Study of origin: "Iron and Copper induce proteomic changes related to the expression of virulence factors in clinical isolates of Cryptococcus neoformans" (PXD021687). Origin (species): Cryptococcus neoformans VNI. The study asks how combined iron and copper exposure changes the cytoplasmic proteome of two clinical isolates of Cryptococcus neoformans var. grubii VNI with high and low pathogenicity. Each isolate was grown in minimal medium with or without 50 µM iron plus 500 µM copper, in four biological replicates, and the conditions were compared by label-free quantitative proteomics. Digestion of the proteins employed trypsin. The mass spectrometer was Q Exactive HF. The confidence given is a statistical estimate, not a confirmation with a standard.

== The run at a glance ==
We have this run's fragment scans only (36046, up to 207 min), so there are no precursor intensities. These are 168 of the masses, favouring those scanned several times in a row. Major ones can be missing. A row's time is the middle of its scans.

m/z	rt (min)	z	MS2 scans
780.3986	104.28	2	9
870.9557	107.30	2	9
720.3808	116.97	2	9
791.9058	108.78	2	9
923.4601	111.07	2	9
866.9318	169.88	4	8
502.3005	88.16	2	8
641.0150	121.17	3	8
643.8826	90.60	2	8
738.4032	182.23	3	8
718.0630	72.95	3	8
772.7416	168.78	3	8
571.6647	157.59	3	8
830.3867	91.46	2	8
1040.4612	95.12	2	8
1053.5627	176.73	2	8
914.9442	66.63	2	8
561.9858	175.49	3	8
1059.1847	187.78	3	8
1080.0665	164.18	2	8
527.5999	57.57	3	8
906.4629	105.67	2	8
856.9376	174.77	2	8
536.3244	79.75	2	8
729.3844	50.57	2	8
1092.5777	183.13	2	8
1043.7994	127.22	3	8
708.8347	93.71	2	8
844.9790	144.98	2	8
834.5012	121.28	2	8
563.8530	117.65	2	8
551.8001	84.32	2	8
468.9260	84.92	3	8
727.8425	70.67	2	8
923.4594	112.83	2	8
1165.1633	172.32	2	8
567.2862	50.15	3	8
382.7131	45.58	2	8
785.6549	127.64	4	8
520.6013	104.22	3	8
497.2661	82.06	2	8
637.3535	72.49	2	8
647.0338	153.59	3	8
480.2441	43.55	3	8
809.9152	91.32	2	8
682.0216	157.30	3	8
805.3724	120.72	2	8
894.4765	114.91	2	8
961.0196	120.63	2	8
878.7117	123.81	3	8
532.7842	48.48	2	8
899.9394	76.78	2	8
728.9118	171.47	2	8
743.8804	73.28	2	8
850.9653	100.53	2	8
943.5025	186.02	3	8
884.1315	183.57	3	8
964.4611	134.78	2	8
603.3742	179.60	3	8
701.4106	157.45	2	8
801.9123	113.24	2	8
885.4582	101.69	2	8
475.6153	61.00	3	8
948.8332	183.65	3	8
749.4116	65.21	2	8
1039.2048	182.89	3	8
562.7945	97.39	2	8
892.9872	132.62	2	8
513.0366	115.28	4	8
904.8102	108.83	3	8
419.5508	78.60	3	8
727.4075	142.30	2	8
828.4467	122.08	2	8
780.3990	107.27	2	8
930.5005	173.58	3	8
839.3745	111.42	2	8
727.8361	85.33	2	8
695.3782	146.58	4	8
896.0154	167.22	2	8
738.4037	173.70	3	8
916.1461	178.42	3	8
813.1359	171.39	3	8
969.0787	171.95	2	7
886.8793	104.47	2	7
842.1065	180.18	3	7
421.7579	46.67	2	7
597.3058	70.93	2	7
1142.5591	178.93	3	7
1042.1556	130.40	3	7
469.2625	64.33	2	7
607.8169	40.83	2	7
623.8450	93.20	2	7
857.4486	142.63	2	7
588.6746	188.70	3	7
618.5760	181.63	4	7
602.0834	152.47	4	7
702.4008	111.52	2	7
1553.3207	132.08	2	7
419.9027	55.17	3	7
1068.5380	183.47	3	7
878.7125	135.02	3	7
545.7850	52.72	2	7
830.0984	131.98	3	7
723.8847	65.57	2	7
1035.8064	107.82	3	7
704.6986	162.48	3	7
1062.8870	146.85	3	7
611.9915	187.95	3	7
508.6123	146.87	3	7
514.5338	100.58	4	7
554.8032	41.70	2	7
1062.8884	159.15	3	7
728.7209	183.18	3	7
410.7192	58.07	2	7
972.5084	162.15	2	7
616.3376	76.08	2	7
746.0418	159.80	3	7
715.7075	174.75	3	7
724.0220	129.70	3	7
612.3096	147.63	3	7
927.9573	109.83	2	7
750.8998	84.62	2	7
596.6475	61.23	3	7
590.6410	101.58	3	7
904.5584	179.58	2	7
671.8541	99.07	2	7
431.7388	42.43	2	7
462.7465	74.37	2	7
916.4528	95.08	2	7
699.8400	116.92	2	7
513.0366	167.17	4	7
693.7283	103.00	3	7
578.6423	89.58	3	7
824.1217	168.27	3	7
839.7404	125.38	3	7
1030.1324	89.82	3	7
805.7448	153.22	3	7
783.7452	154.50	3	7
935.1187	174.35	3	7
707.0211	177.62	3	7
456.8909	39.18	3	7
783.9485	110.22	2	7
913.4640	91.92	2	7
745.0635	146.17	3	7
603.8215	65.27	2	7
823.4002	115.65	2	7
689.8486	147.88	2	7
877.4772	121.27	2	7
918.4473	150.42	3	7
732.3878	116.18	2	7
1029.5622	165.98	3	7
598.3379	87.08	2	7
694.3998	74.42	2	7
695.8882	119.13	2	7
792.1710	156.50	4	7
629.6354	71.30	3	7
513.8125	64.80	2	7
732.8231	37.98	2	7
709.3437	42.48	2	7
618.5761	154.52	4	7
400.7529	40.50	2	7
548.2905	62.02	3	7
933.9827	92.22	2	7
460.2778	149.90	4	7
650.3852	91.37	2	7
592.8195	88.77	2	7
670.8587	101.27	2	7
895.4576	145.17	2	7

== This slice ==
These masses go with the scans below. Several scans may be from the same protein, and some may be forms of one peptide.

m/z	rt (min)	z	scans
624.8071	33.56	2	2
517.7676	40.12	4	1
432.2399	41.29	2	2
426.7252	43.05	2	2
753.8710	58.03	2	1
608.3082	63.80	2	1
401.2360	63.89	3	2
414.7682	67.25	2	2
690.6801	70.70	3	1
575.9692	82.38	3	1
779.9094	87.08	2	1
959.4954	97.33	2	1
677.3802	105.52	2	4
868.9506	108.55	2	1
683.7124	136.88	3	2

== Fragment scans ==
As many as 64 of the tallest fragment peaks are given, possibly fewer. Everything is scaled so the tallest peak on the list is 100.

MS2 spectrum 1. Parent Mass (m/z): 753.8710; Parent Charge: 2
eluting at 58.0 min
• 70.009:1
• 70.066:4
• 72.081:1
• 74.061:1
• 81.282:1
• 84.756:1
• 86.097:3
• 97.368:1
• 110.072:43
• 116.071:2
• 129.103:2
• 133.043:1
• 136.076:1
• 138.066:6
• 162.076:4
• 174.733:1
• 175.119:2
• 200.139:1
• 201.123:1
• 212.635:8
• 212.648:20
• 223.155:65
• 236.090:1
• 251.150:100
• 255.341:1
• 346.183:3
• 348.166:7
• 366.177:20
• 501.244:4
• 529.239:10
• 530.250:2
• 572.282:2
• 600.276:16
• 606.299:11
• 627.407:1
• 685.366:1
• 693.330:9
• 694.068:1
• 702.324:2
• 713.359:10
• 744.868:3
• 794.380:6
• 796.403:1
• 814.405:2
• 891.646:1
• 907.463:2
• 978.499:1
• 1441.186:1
Proposed sequence: HIDYALTSPYGGGR
P(correct): 90%
Assigned peaks: imm P 70.066; imm T 74.061; imm L/I 86.097; imm H 110.072; imm Y 136.076; y1 175.119; a2 223.155; b2 251.150; y4 346.183; b3-H2O 348.166; b3 366.177; a4 501.244; b4 529.239; b10-H2O 2+ 572.282; b5 600.276; y6 606.299; a6 685.366; y7 693.330; b6 713.359; parent-H2O 2+ 744.868; y8 794.380; b7-H2O 796.403; b7 814.405; y9 907.463; y10 978.499

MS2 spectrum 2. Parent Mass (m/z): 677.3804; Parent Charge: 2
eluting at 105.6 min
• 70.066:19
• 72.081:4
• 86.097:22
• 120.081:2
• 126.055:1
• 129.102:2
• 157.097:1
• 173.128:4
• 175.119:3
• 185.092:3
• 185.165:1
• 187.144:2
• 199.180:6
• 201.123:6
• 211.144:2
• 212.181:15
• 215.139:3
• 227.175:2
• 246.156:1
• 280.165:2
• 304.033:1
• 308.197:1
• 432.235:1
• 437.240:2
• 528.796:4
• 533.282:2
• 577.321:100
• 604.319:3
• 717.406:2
Proposed sequence: LSPPLELATWAR
P(correct): 99%
Assigned peaks: imm P 70.066; imm L/I 86.097; int(SP-CO) 157.097; a2 173.128; y1 175.119; int(SP) 185.092; b2 201.123; int(PL) 211.144; y2 246.156; b3-H2O 280.165; int(PPL) 308.197; y3 432.235; int(PPLE) 437.240; y9 2+ 528.796; y4 533.282; y10 2+ 577.321; y5 604.319; y6 717.406

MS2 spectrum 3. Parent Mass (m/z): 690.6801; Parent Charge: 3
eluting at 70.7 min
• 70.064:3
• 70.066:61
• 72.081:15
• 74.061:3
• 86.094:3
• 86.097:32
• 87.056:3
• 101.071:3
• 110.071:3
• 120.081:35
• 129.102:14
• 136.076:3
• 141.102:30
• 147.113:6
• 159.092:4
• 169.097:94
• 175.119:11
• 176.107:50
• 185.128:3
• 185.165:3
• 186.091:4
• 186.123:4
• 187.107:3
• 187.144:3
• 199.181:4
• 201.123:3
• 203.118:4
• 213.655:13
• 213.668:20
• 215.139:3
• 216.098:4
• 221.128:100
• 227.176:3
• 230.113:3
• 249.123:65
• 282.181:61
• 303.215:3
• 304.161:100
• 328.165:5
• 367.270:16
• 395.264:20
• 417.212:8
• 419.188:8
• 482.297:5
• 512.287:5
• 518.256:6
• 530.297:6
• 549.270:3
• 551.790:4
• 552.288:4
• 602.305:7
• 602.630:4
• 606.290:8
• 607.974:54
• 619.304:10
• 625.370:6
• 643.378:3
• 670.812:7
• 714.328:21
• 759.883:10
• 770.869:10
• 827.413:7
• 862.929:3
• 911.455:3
Proposed sequence: FTPALLSENVNQHTVDER
P(correct): 99%
Assigned peaks: imm P 70.066; imm V 72.081; imm T 74.061; imm L/I 86.097; imm N 87.056; imm Q 101.071; imm H 110.071; imm F 120.081; int(PA-CO) 141.102; int(PA) 169.097; y1 175.119; int(AL) 185.128; int(LL-CO) 199.181; int(LS) 201.123; a2 221.128; int(LL) 227.176; b2 249.123; int(PAL) 282.181; y2 304.161; b3-H2O 328.165; int(PALL) 395.264; b4 417.212; y3 419.188; int(PALLS) 482.297; b5-H2O 512.287; y4 518.256; b5 530.297; y9 2+ 549.270; y10 2+ 606.290; y16 3+ 607.974; y5 619.304; b6-H2O 625.370; b6 643.378; y11 2+ 670.812; y12 2+ 714.328; y13 2+ 770.869; y14 2+ 827.413; y15 2+ 862.929; y16 2+ 911.455

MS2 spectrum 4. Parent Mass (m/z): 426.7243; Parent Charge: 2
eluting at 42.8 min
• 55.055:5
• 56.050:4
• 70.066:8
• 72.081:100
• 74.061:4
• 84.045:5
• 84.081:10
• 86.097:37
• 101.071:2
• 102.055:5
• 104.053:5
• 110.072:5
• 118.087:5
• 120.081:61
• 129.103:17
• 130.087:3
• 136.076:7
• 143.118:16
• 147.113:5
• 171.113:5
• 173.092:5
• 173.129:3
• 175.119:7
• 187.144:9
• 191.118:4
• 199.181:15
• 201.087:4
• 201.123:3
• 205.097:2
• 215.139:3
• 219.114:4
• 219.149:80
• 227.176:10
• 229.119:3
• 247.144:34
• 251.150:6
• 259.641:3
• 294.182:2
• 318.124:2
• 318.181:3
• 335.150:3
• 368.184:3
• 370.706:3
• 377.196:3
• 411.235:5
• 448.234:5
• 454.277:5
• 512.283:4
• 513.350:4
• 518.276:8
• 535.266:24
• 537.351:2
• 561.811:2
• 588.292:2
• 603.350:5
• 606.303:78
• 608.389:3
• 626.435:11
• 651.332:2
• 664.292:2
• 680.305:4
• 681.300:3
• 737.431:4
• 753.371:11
Proposed sequence: VFASIC(cam)R
P(correct): 99%
Assigned peaks: imm V 72.081; imm L/I 86.097; imm F 120.081; int(SI-CO) 173.129; y1 175.119; int(FA-CO) 191.118; int(SI) 201.123; int(FA) 219.114; a2 219.149; b2 247.144; y2-NH3 318.124; b3 318.181; y2 335.150; y6-H2O 2+ 368.184; y3 448.234; y4 535.266; y5-H2O 588.292; y5 606.303; y6 753.371

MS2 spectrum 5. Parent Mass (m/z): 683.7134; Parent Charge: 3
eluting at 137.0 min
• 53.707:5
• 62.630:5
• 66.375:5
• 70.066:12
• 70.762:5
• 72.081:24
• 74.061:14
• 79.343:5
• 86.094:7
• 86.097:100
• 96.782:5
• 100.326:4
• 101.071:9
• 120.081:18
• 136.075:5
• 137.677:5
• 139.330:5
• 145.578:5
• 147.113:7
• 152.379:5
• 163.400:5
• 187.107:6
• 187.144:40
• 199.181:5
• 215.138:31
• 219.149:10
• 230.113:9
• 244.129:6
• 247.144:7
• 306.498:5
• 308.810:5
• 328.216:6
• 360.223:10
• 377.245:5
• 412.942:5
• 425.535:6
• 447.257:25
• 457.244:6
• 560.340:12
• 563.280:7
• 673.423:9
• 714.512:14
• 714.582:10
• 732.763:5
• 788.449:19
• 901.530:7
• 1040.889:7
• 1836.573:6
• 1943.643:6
Proposed sequence: TLNSFLATTQAIDLISGGVK
P(correct): 90%
Assigned peaks: imm V 72.081; y1 2+ 74.061; imm L/I 86.097; imm Q 101.071; imm F 120.081; y1 147.113; a2 187.144; b2 215.138; int(TQ) 230.113; y4 360.223; y5 447.257; y6 560.340; b5 563.280; y7 673.423; y8 788.449; y9 901.530

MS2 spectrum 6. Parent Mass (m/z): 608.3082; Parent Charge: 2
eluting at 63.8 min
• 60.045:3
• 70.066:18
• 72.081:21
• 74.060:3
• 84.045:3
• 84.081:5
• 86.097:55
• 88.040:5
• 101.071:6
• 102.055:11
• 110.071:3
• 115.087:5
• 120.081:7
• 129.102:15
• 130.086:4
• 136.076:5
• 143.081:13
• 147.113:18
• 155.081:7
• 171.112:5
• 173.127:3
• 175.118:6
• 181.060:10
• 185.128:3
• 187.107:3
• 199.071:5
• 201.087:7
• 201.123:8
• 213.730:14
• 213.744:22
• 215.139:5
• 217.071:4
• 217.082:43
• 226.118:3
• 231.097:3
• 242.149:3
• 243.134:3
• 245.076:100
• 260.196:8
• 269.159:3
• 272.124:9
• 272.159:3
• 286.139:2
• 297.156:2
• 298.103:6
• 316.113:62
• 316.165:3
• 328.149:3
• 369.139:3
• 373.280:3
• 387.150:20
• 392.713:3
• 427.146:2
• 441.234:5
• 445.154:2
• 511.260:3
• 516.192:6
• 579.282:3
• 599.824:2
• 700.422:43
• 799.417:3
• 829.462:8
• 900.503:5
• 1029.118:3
Proposed sequence: DEAAEPTEILK
P(correct): 99%
Assigned peaks: imm P 70.066; imm T 74.060; imm E-H2O 84.045; imm K-NH3 84.081; imm L/I 86.097; a1 88.040; imm E 102.055; int(AA-CO) 115.087; y1-H2O 129.102; y1-NH3 130.086; int(AA) 143.081; y1 147.113; int(EA) 201.087; int(EI-CO) 215.139; a2 217.082; int(TE) 231.097; int(EI) 243.134; b2 245.076; y2 260.196; int(EAA) 272.124; b3-H2O 298.103; b3 316.113; int(EPT) 328.149; b4-H2O 369.139; y3 373.280; b4 387.150; int(PTEI) 441.234; b5 516.192; y6 700.422; y7 829.462; y8 900.503

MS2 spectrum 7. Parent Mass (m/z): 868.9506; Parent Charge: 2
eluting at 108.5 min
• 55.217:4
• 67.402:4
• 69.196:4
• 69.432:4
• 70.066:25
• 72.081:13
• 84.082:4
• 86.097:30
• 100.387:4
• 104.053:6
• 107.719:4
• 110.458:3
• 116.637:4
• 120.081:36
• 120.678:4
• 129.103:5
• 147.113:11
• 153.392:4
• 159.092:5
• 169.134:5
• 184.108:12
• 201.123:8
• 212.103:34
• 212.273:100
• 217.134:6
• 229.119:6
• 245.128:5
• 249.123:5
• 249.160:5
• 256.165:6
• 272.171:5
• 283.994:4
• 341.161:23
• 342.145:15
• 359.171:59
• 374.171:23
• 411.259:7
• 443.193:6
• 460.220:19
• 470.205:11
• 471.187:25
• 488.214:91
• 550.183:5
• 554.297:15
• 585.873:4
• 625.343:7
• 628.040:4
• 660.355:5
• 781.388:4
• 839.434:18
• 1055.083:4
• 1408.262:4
Proposed sequence: NPFEPTLVPSTPYFK
P(correct): 90%
Assigned peaks: imm P 70.066; imm V 72.081; imm K-NH3 84.082; imm L/I 86.097; imm F 120.081; y1-H2O 129.103; y1 147.113; a2 184.108; b2 212.103; int(PF-CO) 217.134; int(PF) 245.128; b3-H2O 341.161; b3-NH3 342.145; b3 359.171; int(PFE) 374.171; int(PTLV) 411.259; a4 460.220; b4-H2O 470.205; b4-NH3 471.187; b4 488.214; y4 554.297; y11 2+ 625.343; b7-H2O 781.388; y7 839.434

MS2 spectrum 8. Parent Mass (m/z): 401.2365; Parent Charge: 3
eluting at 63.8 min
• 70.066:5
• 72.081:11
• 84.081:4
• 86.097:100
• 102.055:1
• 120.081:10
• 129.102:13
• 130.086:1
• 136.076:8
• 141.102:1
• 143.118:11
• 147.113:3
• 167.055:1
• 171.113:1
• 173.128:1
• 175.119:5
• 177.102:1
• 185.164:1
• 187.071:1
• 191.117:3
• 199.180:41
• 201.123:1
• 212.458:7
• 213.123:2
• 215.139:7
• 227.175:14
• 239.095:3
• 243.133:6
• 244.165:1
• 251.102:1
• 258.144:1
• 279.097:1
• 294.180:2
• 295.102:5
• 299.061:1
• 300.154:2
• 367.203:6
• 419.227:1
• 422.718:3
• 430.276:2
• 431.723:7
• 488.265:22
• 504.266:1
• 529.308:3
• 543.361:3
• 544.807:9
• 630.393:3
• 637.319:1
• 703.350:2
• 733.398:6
Proposed sequence: LLIEGFKPER
P(correct): 99%
Assigned peaks: imm P 70.066; imm K-NH3 84.081; imm L/I 86.097; imm E 102.055; imm F 120.081; y1 175.119; int(EG) 187.071; a2 199.180; int(IE-CO) 215.139; b2 227.175; int(IE) 243.133; int(IEG) 300.154; y6 2+ 367.203; y7-H2O 2+ 422.718; y7 2+ 431.723; y8 2+ 488.265; y4 529.308; y9 2+ 544.807; y6 733.398

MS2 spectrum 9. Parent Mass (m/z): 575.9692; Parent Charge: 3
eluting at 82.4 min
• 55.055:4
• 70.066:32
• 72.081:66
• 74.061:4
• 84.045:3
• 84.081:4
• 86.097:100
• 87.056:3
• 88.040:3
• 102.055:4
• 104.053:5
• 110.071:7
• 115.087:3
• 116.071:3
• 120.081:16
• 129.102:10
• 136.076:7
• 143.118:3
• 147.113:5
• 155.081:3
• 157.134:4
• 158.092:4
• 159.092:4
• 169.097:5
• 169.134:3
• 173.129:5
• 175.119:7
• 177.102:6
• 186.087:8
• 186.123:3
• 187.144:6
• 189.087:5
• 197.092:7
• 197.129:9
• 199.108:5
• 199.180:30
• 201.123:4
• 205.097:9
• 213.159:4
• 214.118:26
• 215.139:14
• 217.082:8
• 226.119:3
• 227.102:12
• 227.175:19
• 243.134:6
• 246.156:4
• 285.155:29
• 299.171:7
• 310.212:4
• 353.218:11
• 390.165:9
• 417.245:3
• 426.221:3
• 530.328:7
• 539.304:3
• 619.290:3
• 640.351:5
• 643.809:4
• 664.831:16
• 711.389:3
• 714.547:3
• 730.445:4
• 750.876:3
Proposed sequence: VNALPEYVEATINHR
P(correct): 99%
Assigned peaks: imm P 70.066; imm V 72.081; imm T 74.061; imm E-H2O 84.045; imm L/I 86.097; imm N 87.056; imm E 102.055; imm H 110.071; imm Y 136.076; y1-NH3 158.092; y1 175.119; int(NA) 186.087; a2 186.123; int(TI-CO) 187.144; b2-NH3 197.092; int(TI-H2O) 197.129; int(PE-CO) 199.108; b2 214.118; int(TI) 215.139; int(PE) 227.102; b3 285.155; int(NAL) 299.171; int(PEY) 390.165; y3 426.221; y4 539.304; y5 640.351; y11 2+ 664.831; y6 711.389

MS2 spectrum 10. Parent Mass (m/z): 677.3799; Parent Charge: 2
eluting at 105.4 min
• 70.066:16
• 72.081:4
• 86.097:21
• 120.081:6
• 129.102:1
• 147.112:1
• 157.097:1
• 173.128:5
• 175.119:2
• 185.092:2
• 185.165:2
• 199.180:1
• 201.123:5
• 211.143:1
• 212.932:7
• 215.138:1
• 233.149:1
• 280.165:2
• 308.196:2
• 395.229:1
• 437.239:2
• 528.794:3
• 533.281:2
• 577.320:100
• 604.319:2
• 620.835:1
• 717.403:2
Same precursor as scan 2 and at about the same time. The peaks in common include scan 2's b2, y1, y4, y5, y6, y9 2+ and y10 2+.
Proposed sequence: LSPPLELATWAR
P(correct): 99%
Assigned peaks: imm P 70.066; imm L/I 86.097; int(SP-CO) 157.097; a2 173.128; y1 175.119; int(SP) 185.092; b2 201.123; int(PL) 211.143; b3-H2O 280.165; int(PPL) 308.196; b4 395.229; int(PPLE) 437.239; y9 2+ 528.794; y4 533.281; y10 2+ 577.320; y5 604.319; y11 2+ 620.835; y6 717.403

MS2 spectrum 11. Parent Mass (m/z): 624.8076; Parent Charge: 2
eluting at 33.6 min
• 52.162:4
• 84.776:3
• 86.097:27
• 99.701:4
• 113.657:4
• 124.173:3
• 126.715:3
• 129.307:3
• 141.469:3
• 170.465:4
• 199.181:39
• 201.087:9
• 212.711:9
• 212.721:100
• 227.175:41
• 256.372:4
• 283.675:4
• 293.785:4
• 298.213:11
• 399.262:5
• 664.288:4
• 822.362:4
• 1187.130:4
Proposed sequence: ILAEGTTDTDGR
P(correct): 90%
Assigned peaks: imm L/I 86.097; a2 199.181; int(AE) 201.087; b2 227.175; b3 298.213; y6 664.288; y8 822.362

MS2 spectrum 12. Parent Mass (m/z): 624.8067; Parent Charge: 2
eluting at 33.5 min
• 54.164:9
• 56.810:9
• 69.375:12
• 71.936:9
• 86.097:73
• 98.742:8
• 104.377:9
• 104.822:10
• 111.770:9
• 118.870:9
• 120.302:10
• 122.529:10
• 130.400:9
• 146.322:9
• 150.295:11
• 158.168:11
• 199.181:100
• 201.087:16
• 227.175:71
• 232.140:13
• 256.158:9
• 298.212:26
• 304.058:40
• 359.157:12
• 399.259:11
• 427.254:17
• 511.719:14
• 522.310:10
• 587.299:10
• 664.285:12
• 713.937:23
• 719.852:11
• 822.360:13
Same precursor as scan 11 and at about the same time. Shared peaks include that scan's b2, b3, y6 and y8.
Proposed sequence: ILAEGTTDTDGR
P(correct): 90%
Assigned peaks: imm L/I 86.097; a2 199.181; int(AE) 201.087; b2 227.175; y2 232.140; b3 298.212; int(AEGT) 359.157; a4 399.259; b4 427.254; y10 2+ 511.719; y6 664.285; y8 822.360

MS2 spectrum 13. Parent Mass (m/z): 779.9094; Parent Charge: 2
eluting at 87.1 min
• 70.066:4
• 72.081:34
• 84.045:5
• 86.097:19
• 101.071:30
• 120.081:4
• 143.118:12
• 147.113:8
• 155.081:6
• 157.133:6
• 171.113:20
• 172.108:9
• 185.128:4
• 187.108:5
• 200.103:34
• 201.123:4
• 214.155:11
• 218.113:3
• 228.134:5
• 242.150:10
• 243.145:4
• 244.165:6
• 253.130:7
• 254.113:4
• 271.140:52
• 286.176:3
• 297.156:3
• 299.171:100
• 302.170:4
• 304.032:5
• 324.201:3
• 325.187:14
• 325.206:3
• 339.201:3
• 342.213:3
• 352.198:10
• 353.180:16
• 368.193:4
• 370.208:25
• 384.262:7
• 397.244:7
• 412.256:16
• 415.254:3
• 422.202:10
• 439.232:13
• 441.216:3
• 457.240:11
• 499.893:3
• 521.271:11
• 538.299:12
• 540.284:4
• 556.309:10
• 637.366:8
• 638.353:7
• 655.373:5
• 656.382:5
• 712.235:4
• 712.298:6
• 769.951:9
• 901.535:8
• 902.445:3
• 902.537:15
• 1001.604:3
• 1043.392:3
Proposed sequence: AVQIPTESFDNLPK
P(correct): 90%
Assigned peaks: imm P 70.066; imm V 72.081; imm E-H2O 84.045; imm L/I 86.097; imm Q 101.071; imm F 120.081; a2 143.118; y1 147.113; b2 171.113; y2 244.165; b3 299.171; int(NLP) 325.187; int(QIP) 339.201; a4 384.262; b4 412.256
Probable co-eluting peptide: QAAVSVVPSASSLVIK (2+), giving b2 200.103; b3 271.140; b4 370.208; b5 457.240; b6 556.309; b7 655.373; y9 901.535

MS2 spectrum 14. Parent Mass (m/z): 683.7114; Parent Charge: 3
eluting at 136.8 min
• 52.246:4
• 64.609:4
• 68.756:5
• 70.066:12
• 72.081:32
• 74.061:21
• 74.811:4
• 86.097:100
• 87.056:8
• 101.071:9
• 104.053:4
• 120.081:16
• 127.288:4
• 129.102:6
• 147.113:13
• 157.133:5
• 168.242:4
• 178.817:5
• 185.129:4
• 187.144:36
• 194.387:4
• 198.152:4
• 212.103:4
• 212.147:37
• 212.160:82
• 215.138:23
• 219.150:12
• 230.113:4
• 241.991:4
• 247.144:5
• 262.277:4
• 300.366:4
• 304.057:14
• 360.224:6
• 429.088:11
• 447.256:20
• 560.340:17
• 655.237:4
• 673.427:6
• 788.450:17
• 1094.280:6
Same precursor as scan 5 and at about the same time. The peaks in common include that scan's b2, y1, y1 2+, y4, y5, y6, y7 and y8.
Proposed sequence: TLNSFLATTQAIDLISGGVK
P(correct): 90%
Assigned peaks: imm V 72.081; y1 2+ 74.061; imm L/I 86.097; imm N 87.056; imm Q 101.071; imm F 120.081; y1-H2O 129.102; y1 147.113; int(LA-CO) 157.133; int(LA) 185.129; a2 187.144; int(TQ-H2O) 212.103; b2 215.138; int(TQ) 230.113; y4 360.224; y5 447.256; y6 560.340; y7 673.427; y8 788.450

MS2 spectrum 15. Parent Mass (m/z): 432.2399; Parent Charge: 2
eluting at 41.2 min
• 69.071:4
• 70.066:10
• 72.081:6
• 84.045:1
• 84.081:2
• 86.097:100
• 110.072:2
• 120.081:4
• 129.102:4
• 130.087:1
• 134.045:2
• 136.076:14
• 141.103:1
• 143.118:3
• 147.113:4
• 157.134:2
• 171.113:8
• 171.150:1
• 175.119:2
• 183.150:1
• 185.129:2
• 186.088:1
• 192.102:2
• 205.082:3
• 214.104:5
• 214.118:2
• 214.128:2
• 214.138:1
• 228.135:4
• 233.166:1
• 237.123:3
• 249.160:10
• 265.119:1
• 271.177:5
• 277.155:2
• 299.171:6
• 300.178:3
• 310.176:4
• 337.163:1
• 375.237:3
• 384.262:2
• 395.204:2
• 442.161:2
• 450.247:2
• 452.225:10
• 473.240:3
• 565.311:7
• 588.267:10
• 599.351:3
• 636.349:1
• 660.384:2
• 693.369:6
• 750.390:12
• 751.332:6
Proposed sequence: IGGALGGYR
P(correct): 99%
Assigned peaks: imm L/I 86.097; imm Y 136.076; a2 143.118; int(AL-CO) 157.134; b2 171.113; y1 175.119; int(AL) 185.129; int(GGA) 186.088; b3 228.135; a4 271.177; b4 299.171; y3 395.204; y4 452.225; y5 565.311; y6 636.349; y7 693.369; y8 750.390

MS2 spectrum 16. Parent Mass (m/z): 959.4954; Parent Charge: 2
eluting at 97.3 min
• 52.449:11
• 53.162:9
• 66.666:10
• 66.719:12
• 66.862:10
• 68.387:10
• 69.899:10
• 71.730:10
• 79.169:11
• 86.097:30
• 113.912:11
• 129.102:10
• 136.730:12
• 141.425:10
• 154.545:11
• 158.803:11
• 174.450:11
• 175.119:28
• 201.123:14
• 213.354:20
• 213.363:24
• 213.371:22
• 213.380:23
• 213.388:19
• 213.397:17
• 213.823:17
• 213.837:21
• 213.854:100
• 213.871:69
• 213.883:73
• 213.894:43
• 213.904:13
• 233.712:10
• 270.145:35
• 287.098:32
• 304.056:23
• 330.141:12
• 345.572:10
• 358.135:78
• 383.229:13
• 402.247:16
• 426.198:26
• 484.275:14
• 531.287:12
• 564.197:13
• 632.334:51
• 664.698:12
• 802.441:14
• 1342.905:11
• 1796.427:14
Proposed sequence: LSSLTDEQIEGITENIR
P(correct): 90%
Assigned peaks: imm L/I 86.097; y1 175.119; b2 201.123; b3-H2O 270.145; b4-H2O 383.229; y3 402.247; b5-H2O 484.275; y4 531.287; y5 632.334; y7 802.441

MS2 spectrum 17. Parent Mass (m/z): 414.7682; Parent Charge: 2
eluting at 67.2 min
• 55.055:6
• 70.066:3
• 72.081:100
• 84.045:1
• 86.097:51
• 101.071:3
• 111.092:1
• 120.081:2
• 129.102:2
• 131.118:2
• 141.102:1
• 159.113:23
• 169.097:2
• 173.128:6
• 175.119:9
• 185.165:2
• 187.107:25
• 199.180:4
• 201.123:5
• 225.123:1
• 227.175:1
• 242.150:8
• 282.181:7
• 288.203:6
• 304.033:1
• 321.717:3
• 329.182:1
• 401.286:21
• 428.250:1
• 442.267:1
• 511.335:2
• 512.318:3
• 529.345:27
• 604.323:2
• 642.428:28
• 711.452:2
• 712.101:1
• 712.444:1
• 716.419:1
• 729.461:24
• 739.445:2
Proposed sequence: VSLQILR
P(correct): 99%
Assigned peaks: imm V 72.081; imm Q-NH3 84.045; imm L/I 86.097; imm Q 101.071; a2 159.113; b2-H2O 169.097; int(SL-CO) 173.128; y1 175.119; b2 187.107; int(IL-CO) 199.180; int(SL) 201.123; int(IL) 227.175; int(LQ) 242.150; b3-H2O 282.181; y2 288.203; y5 2+ 321.717; int(SLQ) 329.182; y3 401.286; b4 428.250; int(SLQI) 442.267; y4-H2O 511.335; y4-NH3 512.318; y4 529.345; y5 642.428; y6-H2O 711.452; y6 729.461

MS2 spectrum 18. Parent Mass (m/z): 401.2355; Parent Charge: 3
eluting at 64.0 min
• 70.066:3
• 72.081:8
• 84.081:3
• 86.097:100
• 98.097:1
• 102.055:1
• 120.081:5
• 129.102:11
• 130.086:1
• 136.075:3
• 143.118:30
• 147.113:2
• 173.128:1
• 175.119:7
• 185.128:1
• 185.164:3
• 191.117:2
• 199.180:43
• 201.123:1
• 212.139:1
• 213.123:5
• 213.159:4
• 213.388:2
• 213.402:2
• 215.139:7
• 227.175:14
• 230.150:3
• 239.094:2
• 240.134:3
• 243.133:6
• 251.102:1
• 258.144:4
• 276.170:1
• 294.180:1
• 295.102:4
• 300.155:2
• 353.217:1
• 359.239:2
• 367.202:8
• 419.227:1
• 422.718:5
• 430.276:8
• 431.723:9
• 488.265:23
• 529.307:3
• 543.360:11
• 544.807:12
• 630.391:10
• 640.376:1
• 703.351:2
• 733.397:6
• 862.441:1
Same precursor as scan 8 and at about the same time. Recurring here: that scan's b2, y1, y4, y6, y6 2+, y7 2+, y8 2+ and y9 2+.
Proposed sequence: LLIEGFKPER
P(correct): 99%
Assigned peaks: imm P 70.066; imm K-NH3 84.081; imm L/I 86.097; imm E 102.055; imm F 120.081; y1 175.119; a2 199.180; int(IE-CO) 215.139; b2 227.175; int(IE) 243.133; int(FK) 276.170; int(IEG) 300.155; y6 2+ 367.202; y7-H2O 2+ 422.718; y7 2+ 431.723; y8 2+ 488.265; y4 529.307; y9 2+ 544.807; y6 733.397; y7 862.441

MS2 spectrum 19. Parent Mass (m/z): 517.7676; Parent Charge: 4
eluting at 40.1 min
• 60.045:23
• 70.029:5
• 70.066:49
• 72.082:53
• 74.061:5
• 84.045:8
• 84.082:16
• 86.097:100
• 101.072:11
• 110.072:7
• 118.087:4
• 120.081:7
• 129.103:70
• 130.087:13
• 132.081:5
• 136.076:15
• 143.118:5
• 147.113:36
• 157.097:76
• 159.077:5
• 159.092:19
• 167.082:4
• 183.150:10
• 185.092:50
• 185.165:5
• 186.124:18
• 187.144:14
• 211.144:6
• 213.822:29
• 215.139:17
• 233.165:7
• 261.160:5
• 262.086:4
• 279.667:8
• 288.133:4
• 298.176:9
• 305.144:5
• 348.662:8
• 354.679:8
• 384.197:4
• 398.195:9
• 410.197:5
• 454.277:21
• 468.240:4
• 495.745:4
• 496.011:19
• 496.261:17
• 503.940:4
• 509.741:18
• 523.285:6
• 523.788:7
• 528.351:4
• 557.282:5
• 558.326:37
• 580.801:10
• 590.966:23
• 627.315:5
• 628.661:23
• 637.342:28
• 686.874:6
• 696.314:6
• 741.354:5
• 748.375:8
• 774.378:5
Proposed sequence: SPITC(cam)HVLDSSQGKPASGVK
P(correct): 99%
Assigned peaks: a1 60.045; imm P 70.066; imm V 72.082; y1 2+ 74.061; imm Q-NH3 84.045; imm K-NH3 84.082; imm L/I 86.097; imm Q 101.072; imm H 110.072; y1-H2O 129.103; y1-NH3 130.087; y1 147.113; a2 157.097; int(AS) 159.077; b2-H2O 167.082; int(PI-CO) 183.150; b2 185.092; int(GK) 186.124; int(IT-CO) 187.144; int(PI) 211.144; int(IT) 215.139; int(TC(cam)) 262.086; y6 2+ 279.667; b3 298.176; b6 2+ 348.662; b7 2+ 398.195; y19 4+ 496.011; y19 4+ isotope 496.261; y15 3+ 503.940; y11 2+ 523.285; y11 2+ isotope 523.788; y16 3+ 557.282; y6 558.326; y12 2+ 580.801; y17 3+ 590.966; y18 3+ 628.661; y13 2+ 637.342; y14 2+ 686.874; b6 696.314

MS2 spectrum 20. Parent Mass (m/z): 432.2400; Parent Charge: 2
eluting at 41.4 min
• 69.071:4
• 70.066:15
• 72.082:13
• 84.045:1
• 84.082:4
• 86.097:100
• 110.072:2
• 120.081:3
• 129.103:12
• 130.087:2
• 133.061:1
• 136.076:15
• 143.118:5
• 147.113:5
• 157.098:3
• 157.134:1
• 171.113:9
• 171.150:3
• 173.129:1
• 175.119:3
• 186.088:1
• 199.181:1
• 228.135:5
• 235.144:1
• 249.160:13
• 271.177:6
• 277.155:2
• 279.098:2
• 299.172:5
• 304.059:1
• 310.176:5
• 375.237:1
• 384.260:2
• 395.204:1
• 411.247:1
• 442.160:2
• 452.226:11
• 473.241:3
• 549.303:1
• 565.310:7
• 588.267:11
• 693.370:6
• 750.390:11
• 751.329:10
Same precursor as scan 15 and at about the same time. Shared peaks include that scan's b3, b4, y1, y3, y4, y5, y7 and y8.
Proposed sequence: IGGALGGYR
P(correct): 99%
Assigned peaks: imm L/I 86.097; imm Y 136.076; a2 143.118; b2 171.113; y1 175.119; int(GGA) 186.088; b3 228.135; a4 271.177; b4 299.172; y3 395.204; y4 452.226; y5 565.310; y7 693.370; y8 750.390

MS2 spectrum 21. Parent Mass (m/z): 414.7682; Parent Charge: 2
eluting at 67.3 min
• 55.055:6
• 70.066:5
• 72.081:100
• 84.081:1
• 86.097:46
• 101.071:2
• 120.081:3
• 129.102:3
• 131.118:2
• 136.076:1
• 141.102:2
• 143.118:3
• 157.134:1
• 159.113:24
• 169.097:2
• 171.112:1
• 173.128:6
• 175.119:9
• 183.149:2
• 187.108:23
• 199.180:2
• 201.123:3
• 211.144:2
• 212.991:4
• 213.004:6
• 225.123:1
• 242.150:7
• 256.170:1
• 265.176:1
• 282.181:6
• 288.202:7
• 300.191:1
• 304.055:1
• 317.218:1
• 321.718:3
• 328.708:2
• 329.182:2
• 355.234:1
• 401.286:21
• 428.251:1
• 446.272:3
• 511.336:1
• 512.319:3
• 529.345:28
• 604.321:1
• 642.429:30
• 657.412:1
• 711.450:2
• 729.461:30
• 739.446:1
Same precursor as scan 17 and at about the same time. Shared peaks include scan 17's b4, y1, y2, y3, y4, y5, y5 2+ and y6.
Proposed sequence: VSLQILR
P(correct): 99%
Assigned peaks: imm V 72.081; imm L/I 86.097; imm Q 101.071; a2 159.113; b2-H2O 169.097; int(SL-CO) 173.128; y1 175.119; b2 187.108; int(SL) 201.123; int(LQ) 242.150; y4 2+ 265.176; b3-H2O 282.181; y2 288.202; b3 300.191; y5 2+ 321.718; int(SLQ) 329.182; int(LQI) 355.234; y3 401.286; b4 428.251; y4-H2O 511.336; y4-NH3 512.319; y4 529.345; y5 642.429; y6-H2O 711.450; y6 729.461

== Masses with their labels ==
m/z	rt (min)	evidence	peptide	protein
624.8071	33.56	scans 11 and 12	ILAEGTTDTDGR	5-hydroxyisourate hydrolase (J9VRG7)
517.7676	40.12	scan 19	SPITC(cam)HVLDSSQGKPASGVK	5-hydroxyisourate hydrolase (J9VRG7)
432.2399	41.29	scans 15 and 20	IGGALGGYR	F-type H-transporting ATPase subunit G (J9VQH4)
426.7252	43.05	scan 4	VFASIC(cam)R	F-type H-transporting ATPase subunit G (J9VQH4)
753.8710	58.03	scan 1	HIDYALTSPYGGGR	-
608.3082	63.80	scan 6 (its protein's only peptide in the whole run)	DEAAEPTEILK	Ubiquitin carboxyl-terminal hydrolase (J9VRK2) (rests on one peptide)
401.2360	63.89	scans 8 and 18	LLIEGFKPER	Gly-X carboxypeptidase (J9VDT7)
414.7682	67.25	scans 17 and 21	VSLQILR	5-hydroxyisourate hydrolase (J9VRG7)
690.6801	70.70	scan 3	FTPALLSENVNQHTVDER	Gly-X carboxypeptidase (J9VDT7)
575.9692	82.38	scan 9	VNALPEYVEATINHR	Gly-X carboxypeptidase (J9VDT7)
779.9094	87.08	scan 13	AVQIPTESFDNLPK	Gly-X carboxypeptidase (J9VDT7)
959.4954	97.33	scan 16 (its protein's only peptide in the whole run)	LSSLTDEQIEGITENIR	Geranylgeranyl transferase type-2 subunit beta (J9VNV2) (rests on one peptide)
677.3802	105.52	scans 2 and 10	LSPPLELATWAR	F-type H-transporting ATPase subunit G (J9VQH4)
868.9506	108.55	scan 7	NPFEPTLVPSTPYFK	Gly-X carboxypeptidase (J9VDT7)
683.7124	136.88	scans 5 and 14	TLNSFLATTQAIDLISGGVK	Gly-X carboxypeptidase (J9VDT7)

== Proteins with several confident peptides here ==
- Scans 2, 4, 10, 15 and 20: 3 peptides of F-type H-transporting ATPase subunit G (CNAG_02762, J9VQH4). These scans cover residues 58-66, 75-81 and 89-100 of its 156 residues.
- Scans 3, 5, 7, 8, 9, 13, 14 and 18: 6 peptides of Gly-X carboxypeptidase (CNAG_00308, J9VDT7). These scans cover residues 101-114, 229-238, 337-351, 390-424 and 530-547 of its 573 residues.
- Scans 11, 12, 17, 19 and 21: 3 peptides of 5-hydroxyisourate hydrolase (CNAG_06694, J9VRG7). These scans cover residues 4-30 and 43-54 of its 122 residues.